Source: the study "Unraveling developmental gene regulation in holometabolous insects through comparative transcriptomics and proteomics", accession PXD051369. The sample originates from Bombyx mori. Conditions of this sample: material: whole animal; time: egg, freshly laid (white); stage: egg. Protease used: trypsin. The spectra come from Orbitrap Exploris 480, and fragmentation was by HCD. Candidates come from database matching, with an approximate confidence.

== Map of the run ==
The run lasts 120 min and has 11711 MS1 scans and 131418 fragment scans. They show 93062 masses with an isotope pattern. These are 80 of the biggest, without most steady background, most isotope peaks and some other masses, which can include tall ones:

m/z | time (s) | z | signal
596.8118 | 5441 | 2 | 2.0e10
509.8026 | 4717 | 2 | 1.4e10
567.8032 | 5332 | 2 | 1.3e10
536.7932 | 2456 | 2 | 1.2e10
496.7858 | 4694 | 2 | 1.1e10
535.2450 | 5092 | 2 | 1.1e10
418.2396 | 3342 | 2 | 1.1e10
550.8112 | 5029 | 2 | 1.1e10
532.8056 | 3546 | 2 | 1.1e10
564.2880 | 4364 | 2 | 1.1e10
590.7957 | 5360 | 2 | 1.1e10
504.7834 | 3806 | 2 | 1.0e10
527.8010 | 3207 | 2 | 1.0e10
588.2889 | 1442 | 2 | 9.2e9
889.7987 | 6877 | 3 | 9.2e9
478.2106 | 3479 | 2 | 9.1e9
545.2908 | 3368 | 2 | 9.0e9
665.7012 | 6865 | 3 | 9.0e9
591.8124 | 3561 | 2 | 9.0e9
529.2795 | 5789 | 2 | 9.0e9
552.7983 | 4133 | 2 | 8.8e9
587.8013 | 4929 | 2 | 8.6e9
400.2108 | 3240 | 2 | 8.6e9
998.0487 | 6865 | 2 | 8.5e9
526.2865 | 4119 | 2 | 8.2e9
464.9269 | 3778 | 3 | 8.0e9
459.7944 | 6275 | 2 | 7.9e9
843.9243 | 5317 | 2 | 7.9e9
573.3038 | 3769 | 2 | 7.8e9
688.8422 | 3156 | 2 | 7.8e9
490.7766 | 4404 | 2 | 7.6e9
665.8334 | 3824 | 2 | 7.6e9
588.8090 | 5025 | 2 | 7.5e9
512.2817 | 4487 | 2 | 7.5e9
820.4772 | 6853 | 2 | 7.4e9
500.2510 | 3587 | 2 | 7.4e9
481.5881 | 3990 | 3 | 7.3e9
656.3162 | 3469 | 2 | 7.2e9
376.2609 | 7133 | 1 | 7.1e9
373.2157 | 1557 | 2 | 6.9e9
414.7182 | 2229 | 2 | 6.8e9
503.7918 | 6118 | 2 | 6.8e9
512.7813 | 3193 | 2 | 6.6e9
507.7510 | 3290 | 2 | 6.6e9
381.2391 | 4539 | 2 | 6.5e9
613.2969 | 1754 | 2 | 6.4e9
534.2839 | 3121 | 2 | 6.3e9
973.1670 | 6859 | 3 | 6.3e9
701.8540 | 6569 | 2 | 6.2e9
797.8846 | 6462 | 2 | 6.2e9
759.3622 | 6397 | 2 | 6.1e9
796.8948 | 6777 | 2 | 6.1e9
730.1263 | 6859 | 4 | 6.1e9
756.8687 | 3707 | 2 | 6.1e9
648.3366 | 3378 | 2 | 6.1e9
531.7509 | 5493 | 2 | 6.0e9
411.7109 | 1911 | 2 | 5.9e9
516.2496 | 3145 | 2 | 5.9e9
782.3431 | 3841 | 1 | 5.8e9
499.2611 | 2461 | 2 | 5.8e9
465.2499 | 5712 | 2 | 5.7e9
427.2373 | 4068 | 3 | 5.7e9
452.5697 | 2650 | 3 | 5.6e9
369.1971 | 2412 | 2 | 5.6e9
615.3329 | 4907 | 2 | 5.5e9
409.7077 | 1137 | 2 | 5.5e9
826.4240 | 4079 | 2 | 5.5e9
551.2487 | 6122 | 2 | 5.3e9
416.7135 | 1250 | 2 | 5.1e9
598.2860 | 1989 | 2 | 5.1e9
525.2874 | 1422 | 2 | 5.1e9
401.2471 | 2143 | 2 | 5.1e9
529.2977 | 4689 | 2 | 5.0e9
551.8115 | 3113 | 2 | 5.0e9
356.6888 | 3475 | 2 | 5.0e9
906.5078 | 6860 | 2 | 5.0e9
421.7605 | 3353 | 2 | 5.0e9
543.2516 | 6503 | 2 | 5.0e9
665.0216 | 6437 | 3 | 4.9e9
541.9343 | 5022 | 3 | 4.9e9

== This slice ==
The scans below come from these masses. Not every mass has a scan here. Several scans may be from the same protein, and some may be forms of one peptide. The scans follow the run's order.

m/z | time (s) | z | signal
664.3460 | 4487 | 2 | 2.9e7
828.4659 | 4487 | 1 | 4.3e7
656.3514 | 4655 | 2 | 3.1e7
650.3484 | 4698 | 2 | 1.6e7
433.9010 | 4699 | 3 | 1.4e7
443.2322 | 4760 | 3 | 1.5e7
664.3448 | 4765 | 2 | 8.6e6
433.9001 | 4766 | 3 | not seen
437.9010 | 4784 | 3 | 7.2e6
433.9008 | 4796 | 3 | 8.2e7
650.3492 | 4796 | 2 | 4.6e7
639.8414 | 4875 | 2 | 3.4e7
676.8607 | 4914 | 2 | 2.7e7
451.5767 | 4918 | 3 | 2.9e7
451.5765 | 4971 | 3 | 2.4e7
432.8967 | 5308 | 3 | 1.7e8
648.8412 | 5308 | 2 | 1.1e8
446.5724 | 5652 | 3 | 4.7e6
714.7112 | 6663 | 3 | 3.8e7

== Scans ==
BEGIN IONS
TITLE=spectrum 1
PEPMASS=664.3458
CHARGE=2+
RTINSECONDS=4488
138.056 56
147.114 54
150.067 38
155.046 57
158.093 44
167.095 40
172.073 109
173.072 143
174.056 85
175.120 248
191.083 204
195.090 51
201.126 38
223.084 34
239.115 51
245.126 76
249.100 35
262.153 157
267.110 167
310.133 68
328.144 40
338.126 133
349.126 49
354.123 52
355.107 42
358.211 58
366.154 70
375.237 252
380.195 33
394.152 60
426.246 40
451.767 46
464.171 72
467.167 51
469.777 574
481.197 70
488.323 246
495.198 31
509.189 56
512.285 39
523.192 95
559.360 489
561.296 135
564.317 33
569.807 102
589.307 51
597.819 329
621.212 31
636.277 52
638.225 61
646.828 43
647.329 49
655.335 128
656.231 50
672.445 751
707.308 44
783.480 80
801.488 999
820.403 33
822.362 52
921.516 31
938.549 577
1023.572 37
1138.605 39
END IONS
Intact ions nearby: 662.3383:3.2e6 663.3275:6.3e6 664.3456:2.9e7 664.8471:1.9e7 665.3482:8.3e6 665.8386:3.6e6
Top candidate: GNW(diox)HELAILSR
Certainty: 90%
From: Vitellogenin (VG, Q27309)
Peak labels: y7 801.49, y6 672.45, y8 938.55, y8^2 469.78, y5 559.36, y3 375.24, y1 175.12, y4 488.32, internal HE 267.11, y2 262.15, precursor-H2O^2 655.34, b2 172.07, y9-H2O^2 569.81, y7-H2O 783.48, y2-NH3 245.13, y3-NH3 358.21, b2-NH3 155.05, b4-H2O 509.19, b7-H2O 822.36, internal HE-CO 239.12, y1-NH3 158.09, y9-H2O 1138.61, internal LS 201.13, internal HE-H2O 249.10, internal HEL 380.20, y8-NH3 921.52

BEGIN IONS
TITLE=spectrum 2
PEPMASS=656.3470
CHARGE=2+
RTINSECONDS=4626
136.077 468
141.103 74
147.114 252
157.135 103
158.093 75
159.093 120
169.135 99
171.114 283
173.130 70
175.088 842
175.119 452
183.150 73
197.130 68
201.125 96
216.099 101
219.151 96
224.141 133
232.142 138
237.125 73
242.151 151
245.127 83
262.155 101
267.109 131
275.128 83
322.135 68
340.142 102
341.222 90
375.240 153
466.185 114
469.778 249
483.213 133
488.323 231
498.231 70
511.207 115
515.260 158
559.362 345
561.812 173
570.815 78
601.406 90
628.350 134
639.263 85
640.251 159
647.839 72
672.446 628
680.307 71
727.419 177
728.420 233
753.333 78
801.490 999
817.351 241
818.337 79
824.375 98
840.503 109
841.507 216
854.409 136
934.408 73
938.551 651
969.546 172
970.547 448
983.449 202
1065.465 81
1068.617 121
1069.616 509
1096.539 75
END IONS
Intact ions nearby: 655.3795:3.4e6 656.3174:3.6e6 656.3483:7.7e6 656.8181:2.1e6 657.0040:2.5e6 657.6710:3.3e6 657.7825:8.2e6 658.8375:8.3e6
Compared with scan 1, this peptide measures about 16.00 Da lighter. Shared peaks include that scan's y2, y3, y4, y5, y6, y7, y8 and y8^2.
Top candidate: GNW(ox)HELAILSR
Certainty: 90%
From: Vitellogenin (VG, Q27309)
Peak labels: y7 801.49, y8 938.55, y6 672.45, y1 175.12, y5 559.36, y8^2 469.78, y4 488.32, y9-H2O^2 561.81, b5 640.25, y3 375.24, a4 483.21, Imm-W 159.09, b4 511.21, y2 262.16, b7 824.38, y2-NH3 245.13, b6 753.33, y9^2 570.82, y1-NH3 158.09, precursor-NH3^2 647.84

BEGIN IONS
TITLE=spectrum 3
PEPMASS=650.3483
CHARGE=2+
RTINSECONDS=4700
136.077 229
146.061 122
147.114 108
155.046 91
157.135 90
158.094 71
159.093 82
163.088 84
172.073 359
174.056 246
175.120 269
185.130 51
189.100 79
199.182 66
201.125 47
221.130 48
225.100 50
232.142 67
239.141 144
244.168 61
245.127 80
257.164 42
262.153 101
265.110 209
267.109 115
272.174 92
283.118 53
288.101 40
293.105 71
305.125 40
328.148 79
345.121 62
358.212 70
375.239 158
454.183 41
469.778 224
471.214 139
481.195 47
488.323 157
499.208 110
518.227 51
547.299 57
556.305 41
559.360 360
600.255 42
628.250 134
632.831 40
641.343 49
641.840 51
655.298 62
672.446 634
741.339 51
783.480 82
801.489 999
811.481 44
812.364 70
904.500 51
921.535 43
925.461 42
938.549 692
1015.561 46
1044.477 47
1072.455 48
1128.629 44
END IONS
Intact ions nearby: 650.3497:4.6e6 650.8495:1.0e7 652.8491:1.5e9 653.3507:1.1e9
Against scan 2, the neutral mass is about 12.00 Da lighter. Recurring here: that scan's y2, y3, y4, y5, y6, y7, y8 and y8^2. Shifted by that mass: that scan's b4 to 499.21, b5 to 628.25, b6 to 741.34.
Top candidate: GNW(kyn)HELAILSR
Certainty: 90%
From: Vitellogenin (VG, Q27309)
Peak labels: y7 801.49, y8 938.55, y6 672.45, y5 559.36, b2 172.07, y1 175.12, y8^2 469.78, y3 375.24, y4 488.32, a4 471.21, b5 628.25, internal HE 267.11, b4 499.21, y2 262.15, b2-NH3 155.05, internal LA-CO 157.14, y7-H2O 783.48, Imm-W 159.09, y2-NH3 245.13, y1-NH3 158.09, y3-NH3 358.21, b3-NH3 345.12, internal LA 185.13, b6 741.34, precursor-NH3^2 641.84, precursor-H2O^2 641.34, b4-H2O 481.20, internal LS 201.13, y9 1128.63, a5 600.26, b8 925.46, y9-NH3^2 556.31, internal NW(kyn) 305.13

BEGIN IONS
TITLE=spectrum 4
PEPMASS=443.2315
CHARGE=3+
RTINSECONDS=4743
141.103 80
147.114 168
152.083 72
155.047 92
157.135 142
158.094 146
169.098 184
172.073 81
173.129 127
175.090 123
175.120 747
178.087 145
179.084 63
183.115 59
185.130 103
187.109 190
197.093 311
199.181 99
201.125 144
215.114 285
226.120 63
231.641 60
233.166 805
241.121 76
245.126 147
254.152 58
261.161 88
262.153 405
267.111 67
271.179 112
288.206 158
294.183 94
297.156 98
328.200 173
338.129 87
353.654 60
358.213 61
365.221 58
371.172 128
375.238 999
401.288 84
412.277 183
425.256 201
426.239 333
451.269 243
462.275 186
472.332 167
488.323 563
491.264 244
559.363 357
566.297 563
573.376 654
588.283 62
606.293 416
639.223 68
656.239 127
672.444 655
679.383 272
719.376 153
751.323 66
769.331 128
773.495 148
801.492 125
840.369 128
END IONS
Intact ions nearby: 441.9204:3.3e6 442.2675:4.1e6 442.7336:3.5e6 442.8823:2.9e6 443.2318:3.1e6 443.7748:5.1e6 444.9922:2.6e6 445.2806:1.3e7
Same neutral mass as scan 1, at another charge, but 4 min later. Recurring here: that scan's b2, y1, y2, y3, y4, y5, y6 and y7.
Top candidate: GNW(diox)HELAILSR
Certainty: 85%
From: Vitellogenin (VG, Q27309)
Peak labels: y3 375.24, y1 175.12, y6 672.44, y4 488.32, y2 262.15, y5 559.36, y2-NH3 245.13, y1-NH3 158.09, b6 769.33, b7 840.37, y7 801.49, y5-H2O^2 271.18, b2-NH3 155.05, b2 172.07, b5-NH3 639.22, b6-H2O 751.32, y3-NH3 358.21

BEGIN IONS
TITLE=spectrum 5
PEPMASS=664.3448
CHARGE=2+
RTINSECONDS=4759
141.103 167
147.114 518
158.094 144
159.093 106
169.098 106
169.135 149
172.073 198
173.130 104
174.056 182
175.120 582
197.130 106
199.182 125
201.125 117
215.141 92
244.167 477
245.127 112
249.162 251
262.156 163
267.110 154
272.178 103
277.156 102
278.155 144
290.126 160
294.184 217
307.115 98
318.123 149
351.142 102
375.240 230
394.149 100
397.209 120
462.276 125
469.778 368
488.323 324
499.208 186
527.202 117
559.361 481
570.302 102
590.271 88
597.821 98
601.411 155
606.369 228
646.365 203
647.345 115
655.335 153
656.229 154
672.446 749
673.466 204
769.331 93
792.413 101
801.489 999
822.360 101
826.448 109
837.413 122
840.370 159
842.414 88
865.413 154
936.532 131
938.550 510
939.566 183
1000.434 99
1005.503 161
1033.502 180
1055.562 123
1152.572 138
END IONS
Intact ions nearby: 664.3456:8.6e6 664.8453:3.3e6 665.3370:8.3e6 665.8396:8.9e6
The same precursor as scan 1, but 5 min later. The peaks in common include scan 1's y2, y3, y4, y5, y6, y7, y8 and y8^2.
Top candidate: GNW(diox)HELAILSR
Certainty: 90%
From: Vitellogenin (VG, Q27309)
Peak labels: y7 801.49, y6 672.45, y1 175.12, y8 938.55, y5 559.36, y8^2 469.78, y4 488.32, y3 375.24, b2 172.07, a4 499.21, y2 262.16, b7 840.37, internal HE 267.11, precursor-H2O^2 655.34, y1-NH3 158.09, internal LS 201.13, b4 527.20, y2-NH3 245.13, Imm-W 159.09, internal LS-CO 173.13, y9-NH3^2 570.30, b7-H2O 822.36, b6 769.33

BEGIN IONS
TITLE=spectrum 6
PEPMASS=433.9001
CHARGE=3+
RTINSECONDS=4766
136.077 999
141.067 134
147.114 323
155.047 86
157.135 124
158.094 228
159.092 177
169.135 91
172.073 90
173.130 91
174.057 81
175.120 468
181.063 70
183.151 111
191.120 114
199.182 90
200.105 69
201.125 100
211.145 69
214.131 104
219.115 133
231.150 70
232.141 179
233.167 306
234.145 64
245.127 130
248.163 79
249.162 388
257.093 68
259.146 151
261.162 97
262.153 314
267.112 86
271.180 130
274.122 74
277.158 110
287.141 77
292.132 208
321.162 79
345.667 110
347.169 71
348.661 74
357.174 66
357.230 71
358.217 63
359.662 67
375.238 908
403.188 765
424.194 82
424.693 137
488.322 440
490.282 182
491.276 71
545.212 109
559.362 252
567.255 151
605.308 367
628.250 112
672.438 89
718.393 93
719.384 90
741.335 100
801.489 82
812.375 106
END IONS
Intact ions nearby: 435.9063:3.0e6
Same neutral mass as scan 3, in a different charge state. Shared peaks include that scan's b5, b6, y1, y2, y3, y4, y5 and y7.
Top candidate: GNW(kyn)HELAILSR
Certainty: 85%
From: Vitellogenin (VG, Q27309)
Peak labels: y3 375.24, y1 175.12, y4 488.32, y2 262.15, y5 559.36, y1-NH3 158.09, Imm-W 159.09, y2-NH3 245.13, y5-H2O^2 271.18, b5 628.25, b7 812.38, b6 741.34, b2 172.07, b2-NH3 155.05, y7 801.49, y3-H2O 357.23

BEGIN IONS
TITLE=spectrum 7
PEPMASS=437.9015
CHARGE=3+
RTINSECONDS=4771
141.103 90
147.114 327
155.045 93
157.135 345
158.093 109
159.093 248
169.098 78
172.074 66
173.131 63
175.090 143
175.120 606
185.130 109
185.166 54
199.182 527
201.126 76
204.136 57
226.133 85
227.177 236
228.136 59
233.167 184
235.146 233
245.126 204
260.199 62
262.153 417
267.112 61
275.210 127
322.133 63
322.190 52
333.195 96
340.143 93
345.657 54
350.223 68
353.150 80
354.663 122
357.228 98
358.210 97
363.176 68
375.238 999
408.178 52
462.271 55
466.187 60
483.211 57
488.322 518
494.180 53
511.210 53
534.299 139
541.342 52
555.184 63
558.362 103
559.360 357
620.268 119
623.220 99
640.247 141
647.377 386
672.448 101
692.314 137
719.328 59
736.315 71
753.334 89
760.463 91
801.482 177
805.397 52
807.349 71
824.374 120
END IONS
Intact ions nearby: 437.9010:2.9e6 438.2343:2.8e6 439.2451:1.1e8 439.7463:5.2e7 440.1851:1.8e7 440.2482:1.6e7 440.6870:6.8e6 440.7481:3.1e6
Top candidate: GNW(ox)HELAILSR
Certainty: 40%
Next best: GNWH(ox)ELAILSR - 35%
From: Vitellogenin (VG, Q27309), if the peptide is right
Peak labels (top candidate): y3 375.24, y1 175.12, internal IL-CO 199.18, y4 488.32, y2 262.15, y5 559.36, internal LA-CO 157.14, Imm-W 159.09, internal IL 227.18, y2-NH3 245.13, y7 801.48, b5 640.25, b7 824.37, internal LA 185.13, y1-NH3 158.09, y6 672.45, b5-NH3 623.22, y3-H2O 357.23, y3-NH3 358.21, b2-NH3 155.05, internal W(ox)H 340.14, b6 753.33, internal LS 201.13, b7-NH3 807.35, b6-NH3 736.32, b2 172.07, internal LS-CO 173.13, internal HE 267.11, a4 483.21, b4-NH3 494.18, b4 511.21, y5-H2O 541.34

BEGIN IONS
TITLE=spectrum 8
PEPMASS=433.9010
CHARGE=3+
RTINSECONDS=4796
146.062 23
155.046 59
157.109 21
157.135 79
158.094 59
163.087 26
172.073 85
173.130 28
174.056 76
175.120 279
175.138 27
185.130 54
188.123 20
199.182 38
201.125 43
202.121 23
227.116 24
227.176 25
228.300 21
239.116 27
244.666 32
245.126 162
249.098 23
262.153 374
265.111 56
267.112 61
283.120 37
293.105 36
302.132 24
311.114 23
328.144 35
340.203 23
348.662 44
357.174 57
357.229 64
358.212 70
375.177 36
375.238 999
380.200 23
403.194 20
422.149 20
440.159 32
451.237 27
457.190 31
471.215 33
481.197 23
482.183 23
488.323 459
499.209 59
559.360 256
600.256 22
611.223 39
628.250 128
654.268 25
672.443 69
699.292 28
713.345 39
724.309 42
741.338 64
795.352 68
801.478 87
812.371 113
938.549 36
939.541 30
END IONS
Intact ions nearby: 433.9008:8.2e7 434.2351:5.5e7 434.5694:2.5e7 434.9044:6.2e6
The same neutral mass as scan 3, in a different charge state, but 2 min later. Shared peaks include that scan's b6, y1, y2, y3, y4, y5, y6 and y8.
Top candidate: GNW(kyn)HELAILSR
Certainty: 90%
From: Vitellogenin (VG, Q27309)
Peak labels: y3 375.24, y4 488.32, y2 262.15, y1 175.12, y5 559.36, y2-NH3 245.13, b5 628.25, b7 812.37, b2 172.07, internal LA-CO 157.14, y3-NH3 358.21, y6 672.44, b7-NH3 795.35, y3-H2O 357.23, b6 741.34, internal HE 267.11, b2-NH3 155.05, b4 499.21, y1-NH3 158.09, internal LA 185.13, internal LS 201.13, b6-NH3 724.31, b5-NH3 611.22, a6 713.35, internal IL-CO 199.18, y8 938.55, internal W(kyn)H 328.14, a4 471.22, y4^2 244.67, internal LS-CO 173.13, internal HE-CO 239.12, internal IL 227.18, internal HE-H2O 249.10, b4-H2O 481.20, b4-NH3 482.18, a5 600.26, y1-H2O 157.11, y3^2 188.12

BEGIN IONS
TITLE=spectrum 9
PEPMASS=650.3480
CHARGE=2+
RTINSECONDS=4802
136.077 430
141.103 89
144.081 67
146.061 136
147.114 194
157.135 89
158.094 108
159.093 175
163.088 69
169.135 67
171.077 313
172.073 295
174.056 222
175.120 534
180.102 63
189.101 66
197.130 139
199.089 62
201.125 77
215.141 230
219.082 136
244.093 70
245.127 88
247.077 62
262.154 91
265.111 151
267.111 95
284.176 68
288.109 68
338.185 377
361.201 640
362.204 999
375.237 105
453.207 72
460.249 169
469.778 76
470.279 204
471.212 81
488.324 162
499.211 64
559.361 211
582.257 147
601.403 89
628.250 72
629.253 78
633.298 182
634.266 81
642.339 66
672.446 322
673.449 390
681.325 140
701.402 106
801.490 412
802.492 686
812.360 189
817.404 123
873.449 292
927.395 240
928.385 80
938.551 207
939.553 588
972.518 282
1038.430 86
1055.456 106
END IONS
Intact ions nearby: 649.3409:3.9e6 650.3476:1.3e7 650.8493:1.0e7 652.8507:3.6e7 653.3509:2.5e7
Same neutral mass as scan 8, in a different charge state and at about the same time. The peaks in common include scan 8's b5, y1, y2, y3, y4, y5, y6 and y8.
Top candidate: GNW(kyn)HELAILSR
Certainty: 90%
From: Vitellogenin (VG, Q27309)
Peak labels: y1 175.12, y7 801.49, y6 672.45, b2 172.07, y5 559.36, y8 938.55, Imm-W 159.09, y4 488.32, y1-NH3 158.09, y3 375.24, y2 262.15, y2-NH3 245.13, a4 471.21, y8^2 469.78, b5 628.25, b4 499.21

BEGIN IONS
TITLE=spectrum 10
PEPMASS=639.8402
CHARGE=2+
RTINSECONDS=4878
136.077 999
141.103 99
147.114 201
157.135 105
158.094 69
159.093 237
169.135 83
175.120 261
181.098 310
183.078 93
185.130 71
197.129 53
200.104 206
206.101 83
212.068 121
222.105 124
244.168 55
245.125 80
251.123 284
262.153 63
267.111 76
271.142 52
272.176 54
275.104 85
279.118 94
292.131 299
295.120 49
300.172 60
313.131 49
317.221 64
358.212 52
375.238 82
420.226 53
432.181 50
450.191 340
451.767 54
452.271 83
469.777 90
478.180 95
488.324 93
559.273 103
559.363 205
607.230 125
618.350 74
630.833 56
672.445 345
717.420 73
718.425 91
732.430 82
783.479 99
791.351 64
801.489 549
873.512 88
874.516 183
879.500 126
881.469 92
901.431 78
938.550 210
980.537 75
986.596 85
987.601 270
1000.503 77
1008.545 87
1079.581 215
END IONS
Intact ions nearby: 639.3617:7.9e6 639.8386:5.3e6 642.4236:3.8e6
Compared with scan 6, the neutral mass is about 21.01 Da lighter. Shared peaks include scan 6's y1, y2, y3, y4, y5 and y7. Moved by the same mass: scan 6's b5 to 607.23, b7 to 791.35.
Top candidate: GN(-nh3)WHELAILSR
Certainty: 70%
From: Vitellogenin (VG, Q27309), if the peptide is right
Peak labels: y7 801.49, y6 672.45, y1 175.12, Imm-W 159.09, y8 938.55, y5 559.36, b5 607.23, y7-H2O 783.48, y4 488.32, y8^2 469.78, y3 375.24, y2-NH3 245.13, b9-NH3 1000.50, y1-NH3 158.09, b7 791.35, y2 262.15, precursor-H2O^2 630.83, y3-NH3 358.21, a3 313.13

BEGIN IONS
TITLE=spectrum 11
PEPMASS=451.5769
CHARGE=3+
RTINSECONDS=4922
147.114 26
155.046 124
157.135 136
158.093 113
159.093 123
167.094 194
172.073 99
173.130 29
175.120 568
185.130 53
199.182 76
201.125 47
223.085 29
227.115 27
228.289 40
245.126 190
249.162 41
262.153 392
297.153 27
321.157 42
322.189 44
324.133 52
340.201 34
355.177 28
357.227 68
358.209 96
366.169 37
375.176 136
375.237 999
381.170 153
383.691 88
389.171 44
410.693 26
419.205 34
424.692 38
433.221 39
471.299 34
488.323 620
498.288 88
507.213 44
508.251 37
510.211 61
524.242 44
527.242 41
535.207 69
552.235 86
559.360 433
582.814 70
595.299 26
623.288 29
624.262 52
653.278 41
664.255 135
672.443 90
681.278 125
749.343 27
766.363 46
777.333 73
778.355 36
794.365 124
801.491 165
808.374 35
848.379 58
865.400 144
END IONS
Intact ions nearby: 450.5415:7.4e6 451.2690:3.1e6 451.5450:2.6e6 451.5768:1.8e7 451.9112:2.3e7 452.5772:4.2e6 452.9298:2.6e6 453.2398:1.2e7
Against scan 1, the neutral mass is about 25.03 Da heavier. The peaks in common include scan 1's b2, y1, y2, y3, y4, y5, y6 and y7.
Top candidate: GNWH(cam)ELAILSR
Certainty: 90%
From: Vitellogenin (VG, Q27309)
Peak labels: y3 375.24, y4 488.32, y1 175.12, y5 559.36, y2 262.15, y2-NH3 245.13, y7 801.49, internal WH(cam) 381.17, b7 865.40, internal LA-CO 157.14, b5-NH3 664.26, b5 681.28, b6 794.37, b2-NH3 155.05, Imm-W 159.09, y1-NH3 158.09, b2 172.07, y3-NH3 358.21, y6 672.44, y8^2 498.29, b4 552.24, b6-NH3 777.33, y9-NH3^2 582.81, b4-NH3 535.21, y3-H2O 357.23, internal WH(cam)E 510.21, b7-NH3 848.38, internal LA 185.13, internal H(cam)E 324.13, internal LS 201.13, a6 766.36, a4 524.24, b6-NH3^2 389.17, b7-NH3^2 424.69, internal H(cam)ELA 508.25, y4-NH3 471.30, internal LS-CO 173.13

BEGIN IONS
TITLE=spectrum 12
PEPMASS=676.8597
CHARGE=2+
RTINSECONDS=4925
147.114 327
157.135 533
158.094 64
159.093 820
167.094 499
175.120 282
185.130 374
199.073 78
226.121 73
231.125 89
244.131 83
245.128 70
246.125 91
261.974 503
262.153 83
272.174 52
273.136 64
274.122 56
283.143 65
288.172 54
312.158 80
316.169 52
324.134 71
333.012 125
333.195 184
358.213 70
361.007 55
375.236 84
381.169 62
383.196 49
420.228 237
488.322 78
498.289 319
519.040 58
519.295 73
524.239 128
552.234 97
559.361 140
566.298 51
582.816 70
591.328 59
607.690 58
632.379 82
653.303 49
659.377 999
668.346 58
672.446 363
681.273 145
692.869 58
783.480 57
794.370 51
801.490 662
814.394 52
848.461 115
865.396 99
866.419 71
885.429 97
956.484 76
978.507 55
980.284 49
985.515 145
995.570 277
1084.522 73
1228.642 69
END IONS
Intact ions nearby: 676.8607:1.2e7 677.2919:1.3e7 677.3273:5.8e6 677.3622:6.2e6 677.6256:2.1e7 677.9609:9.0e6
Same neutral mass as scan 11, in a different charge state and at about the same time. The peaks in common include that scan's y1, y2, y3, y4, y5, y6, y7 and y8^2.
Top candidate: GNWH(cam)ELAILSR
Certainty: 90%
From: Vitellogenin (VG, Q27309)
Peak labels: Imm-W 159.09, y7 801.49, y6 672.45, y8^2 498.29, y1 175.12, y8 995.57, b5 681.27, y5 559.36, a4 524.24, b7 865.40, b4 552.23, y3 375.24, y2 262.15, y4 488.32, y2-NH3 245.13, y3-NH3 358.21, y9-NH3^2 582.82, y1-NH3 158.09, y9^2 591.33, precursor-NH3^2 668.35, y7-H2O 783.48, b6 794.37

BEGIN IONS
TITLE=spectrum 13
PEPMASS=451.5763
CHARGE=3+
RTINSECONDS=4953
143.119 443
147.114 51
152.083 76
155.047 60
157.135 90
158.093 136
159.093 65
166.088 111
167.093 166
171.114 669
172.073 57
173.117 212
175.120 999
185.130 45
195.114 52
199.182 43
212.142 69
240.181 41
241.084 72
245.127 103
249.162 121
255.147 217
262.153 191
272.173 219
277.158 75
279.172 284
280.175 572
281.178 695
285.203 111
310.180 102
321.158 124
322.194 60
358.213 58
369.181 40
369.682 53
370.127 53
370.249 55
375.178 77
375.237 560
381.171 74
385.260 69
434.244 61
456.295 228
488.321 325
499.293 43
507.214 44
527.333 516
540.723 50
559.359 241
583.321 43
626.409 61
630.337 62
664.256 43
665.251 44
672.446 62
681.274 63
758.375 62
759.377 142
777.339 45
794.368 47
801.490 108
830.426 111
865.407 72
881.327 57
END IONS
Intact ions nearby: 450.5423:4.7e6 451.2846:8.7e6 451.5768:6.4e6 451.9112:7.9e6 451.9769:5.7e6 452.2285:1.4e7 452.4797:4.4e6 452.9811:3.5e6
The same precursor as scan 11. Shared peaks include that scan's b7, y1, y2, y3, y4, y5, y6 and y7.
Top candidate: GNWH(cam)ELAILSR
Certainty: 65%
From: Vitellogenin (VG, Q27309), if the peptide is right
Peak labels: y1 175.12, y3 375.24, y4 488.32, y5 559.36, y2 262.15, y1-NH3 158.09, y7 801.49, y2-NH3 245.13, b7 865.41, Imm-W 159.09, b5 681.27, y6 672.45, b2-NH3 155.05, y3-NH3 358.21, b2 172.07, b6 794.37, b6-NH3 777.34, b5-NH3 664.26

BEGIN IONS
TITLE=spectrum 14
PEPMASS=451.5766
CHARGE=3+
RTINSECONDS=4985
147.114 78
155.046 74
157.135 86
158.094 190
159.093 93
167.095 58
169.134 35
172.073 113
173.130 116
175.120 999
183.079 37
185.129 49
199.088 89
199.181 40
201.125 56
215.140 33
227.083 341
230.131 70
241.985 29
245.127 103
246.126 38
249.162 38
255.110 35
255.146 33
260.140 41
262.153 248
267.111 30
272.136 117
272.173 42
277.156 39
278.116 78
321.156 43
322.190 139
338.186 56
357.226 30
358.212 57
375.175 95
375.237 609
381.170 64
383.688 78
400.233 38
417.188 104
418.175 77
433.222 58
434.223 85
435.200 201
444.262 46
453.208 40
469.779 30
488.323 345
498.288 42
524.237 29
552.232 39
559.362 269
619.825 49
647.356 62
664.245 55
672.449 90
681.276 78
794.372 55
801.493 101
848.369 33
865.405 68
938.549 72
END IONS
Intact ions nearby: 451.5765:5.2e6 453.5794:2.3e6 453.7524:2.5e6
Top candidate: GNWH(cam)ELAILSR
Certainty: 45%
Next best: (cam)-GNWHELAILSR - 25%
From: Vitellogenin (VG, Q27309), if the peptide is right
Peak labels (top candidate): y1 175.12, y3 375.24, y4 488.32, y5 559.36, y2 262.15, y1-NH3 158.09, internal LS-CO 173.13, b2 172.07, y2-NH3 245.13, y7 801.49, Imm-W 159.09, y6 672.45, internal LA-CO 157.14, b5 681.28, b2-NH3 155.05, b7 865.41, internal WH(cam) 381.17, y3-NH3 358.21, internal LS 201.13, b5-NH3 664.25, b6 794.37, internal LA 185.13, y8^2 498.29, b4 552.23, b7-NH3 848.37, y3-H2O 357.23, a4 524.24

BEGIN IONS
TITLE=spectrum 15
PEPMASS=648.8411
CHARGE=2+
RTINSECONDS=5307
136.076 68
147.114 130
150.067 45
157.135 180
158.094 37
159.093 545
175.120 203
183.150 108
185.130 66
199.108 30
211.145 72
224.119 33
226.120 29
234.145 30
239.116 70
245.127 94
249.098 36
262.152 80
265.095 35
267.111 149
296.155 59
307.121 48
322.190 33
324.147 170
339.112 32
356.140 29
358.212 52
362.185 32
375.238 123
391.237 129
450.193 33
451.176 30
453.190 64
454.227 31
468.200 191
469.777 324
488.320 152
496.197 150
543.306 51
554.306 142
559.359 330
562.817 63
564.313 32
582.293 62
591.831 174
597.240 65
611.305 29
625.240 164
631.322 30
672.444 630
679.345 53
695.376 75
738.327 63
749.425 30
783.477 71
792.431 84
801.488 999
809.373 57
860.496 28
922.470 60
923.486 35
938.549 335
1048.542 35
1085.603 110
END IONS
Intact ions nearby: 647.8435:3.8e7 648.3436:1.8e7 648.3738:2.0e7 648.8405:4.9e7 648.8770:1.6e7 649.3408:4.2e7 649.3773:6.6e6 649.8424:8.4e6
Relative to scan 12, the neutral mass is about 56.04 Da lighter. Recurring here: that scan's y1, y2, y3, y4, y5, y6 and y7. Shifted by that mass: that scan's b4 to 496.20, b5 to 625.24, b6 to 738.33.
Top candidate: GN(deam)WHELAILSR
Certainty: 98%
From: Vitellogenin (VG, Q27309)
Peak labels: y7 801.49, y6 672.44, Imm-W 159.09, y8 938.55, y5 559.36, y8^2 469.78, y1 175.12, a4 468.20, internal LA-CO 157.14, internal WH 324.15, b5 625.24, y4 488.32, b4 496.20, internal HE 267.11, y9-NH3^2 554.31, y3 375.24, y2-NH3 245.13, y2 262.15, y7-H2O 783.48, internal HE-CO 239.12, internal LA 185.13, internal WHE 453.19, y9^2 562.82, b6 738.33, y3-NH3 358.21, y1-NH3 158.09, internal HE-H2O 249.10

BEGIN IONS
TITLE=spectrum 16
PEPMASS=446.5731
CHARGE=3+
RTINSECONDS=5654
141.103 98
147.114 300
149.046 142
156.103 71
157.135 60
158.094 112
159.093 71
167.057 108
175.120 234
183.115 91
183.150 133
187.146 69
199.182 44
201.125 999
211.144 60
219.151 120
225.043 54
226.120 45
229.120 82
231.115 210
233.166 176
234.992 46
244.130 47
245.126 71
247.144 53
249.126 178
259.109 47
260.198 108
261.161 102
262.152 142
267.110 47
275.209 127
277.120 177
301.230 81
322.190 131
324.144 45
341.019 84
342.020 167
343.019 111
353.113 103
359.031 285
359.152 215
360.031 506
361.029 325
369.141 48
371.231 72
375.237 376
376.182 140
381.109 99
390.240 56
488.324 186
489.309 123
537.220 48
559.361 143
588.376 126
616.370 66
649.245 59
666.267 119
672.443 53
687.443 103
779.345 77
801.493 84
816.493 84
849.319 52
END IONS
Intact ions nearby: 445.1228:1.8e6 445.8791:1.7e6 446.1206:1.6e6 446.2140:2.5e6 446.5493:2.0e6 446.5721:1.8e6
Relative to scan 12, this peptide measures about 15.01 Da lighter. Recurring here: that scan's y1, y2, y3, y4, y5, y6 and y7. Moved by the same mass: scan 12's b4 to 537.22, b5 to 666.27, b6 to 779.35.
Top candidate: (ac)-GNWHELAILSR
Certainty: 85%
From: Vitellogenin (VG, Q27309)
Peak labels: y3 375.24, y1 175.12, y4 488.32, y5 559.36, y2 262.15, b5 666.27, y1-NH3 158.09, y7 801.49, b6 779.35, y2-NH3 245.13, Imm-W 159.09, b5-NH3 649.25, y6 672.44, b4 537.22

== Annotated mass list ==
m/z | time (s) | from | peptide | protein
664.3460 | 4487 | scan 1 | GNW(diox)HELAILSR | VG
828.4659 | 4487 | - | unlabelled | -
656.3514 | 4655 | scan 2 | GNW(ox)HELAILSR | VG
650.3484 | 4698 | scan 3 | GNW(kyn)HELAILSR | VG
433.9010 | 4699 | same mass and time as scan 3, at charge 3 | GNW(kyn)HELAILSR | VG
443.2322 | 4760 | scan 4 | GNW(diox)HELAILSR | VG
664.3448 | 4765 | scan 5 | GNW(diox)HELAILSR | VG
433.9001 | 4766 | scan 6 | GNW(kyn)HELAILSR | VG
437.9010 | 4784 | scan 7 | GNW(ox)HELAILSR (only a guess) | VG, if the peptide is right
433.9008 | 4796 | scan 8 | GNW(kyn)HELAILSR | VG
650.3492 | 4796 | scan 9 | GNW(kyn)HELAILSR | VG
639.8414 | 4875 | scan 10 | GN(-nh3)WHELAILSR (uncertain) | VG, if the peptide is right
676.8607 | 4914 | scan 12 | GNWH(cam)ELAILSR | VG
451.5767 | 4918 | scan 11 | GNWH(cam)ELAILSR | VG
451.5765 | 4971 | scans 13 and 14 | GNWH(cam)ELAILSR (uncertain) | VG, if the peptide is right
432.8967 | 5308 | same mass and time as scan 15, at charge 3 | GN(deam)WHELAILSR | VG
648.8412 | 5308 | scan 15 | GN(deam)WHELAILSR | VG
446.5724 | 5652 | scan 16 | (ac)-GNWHELAILSR | VG
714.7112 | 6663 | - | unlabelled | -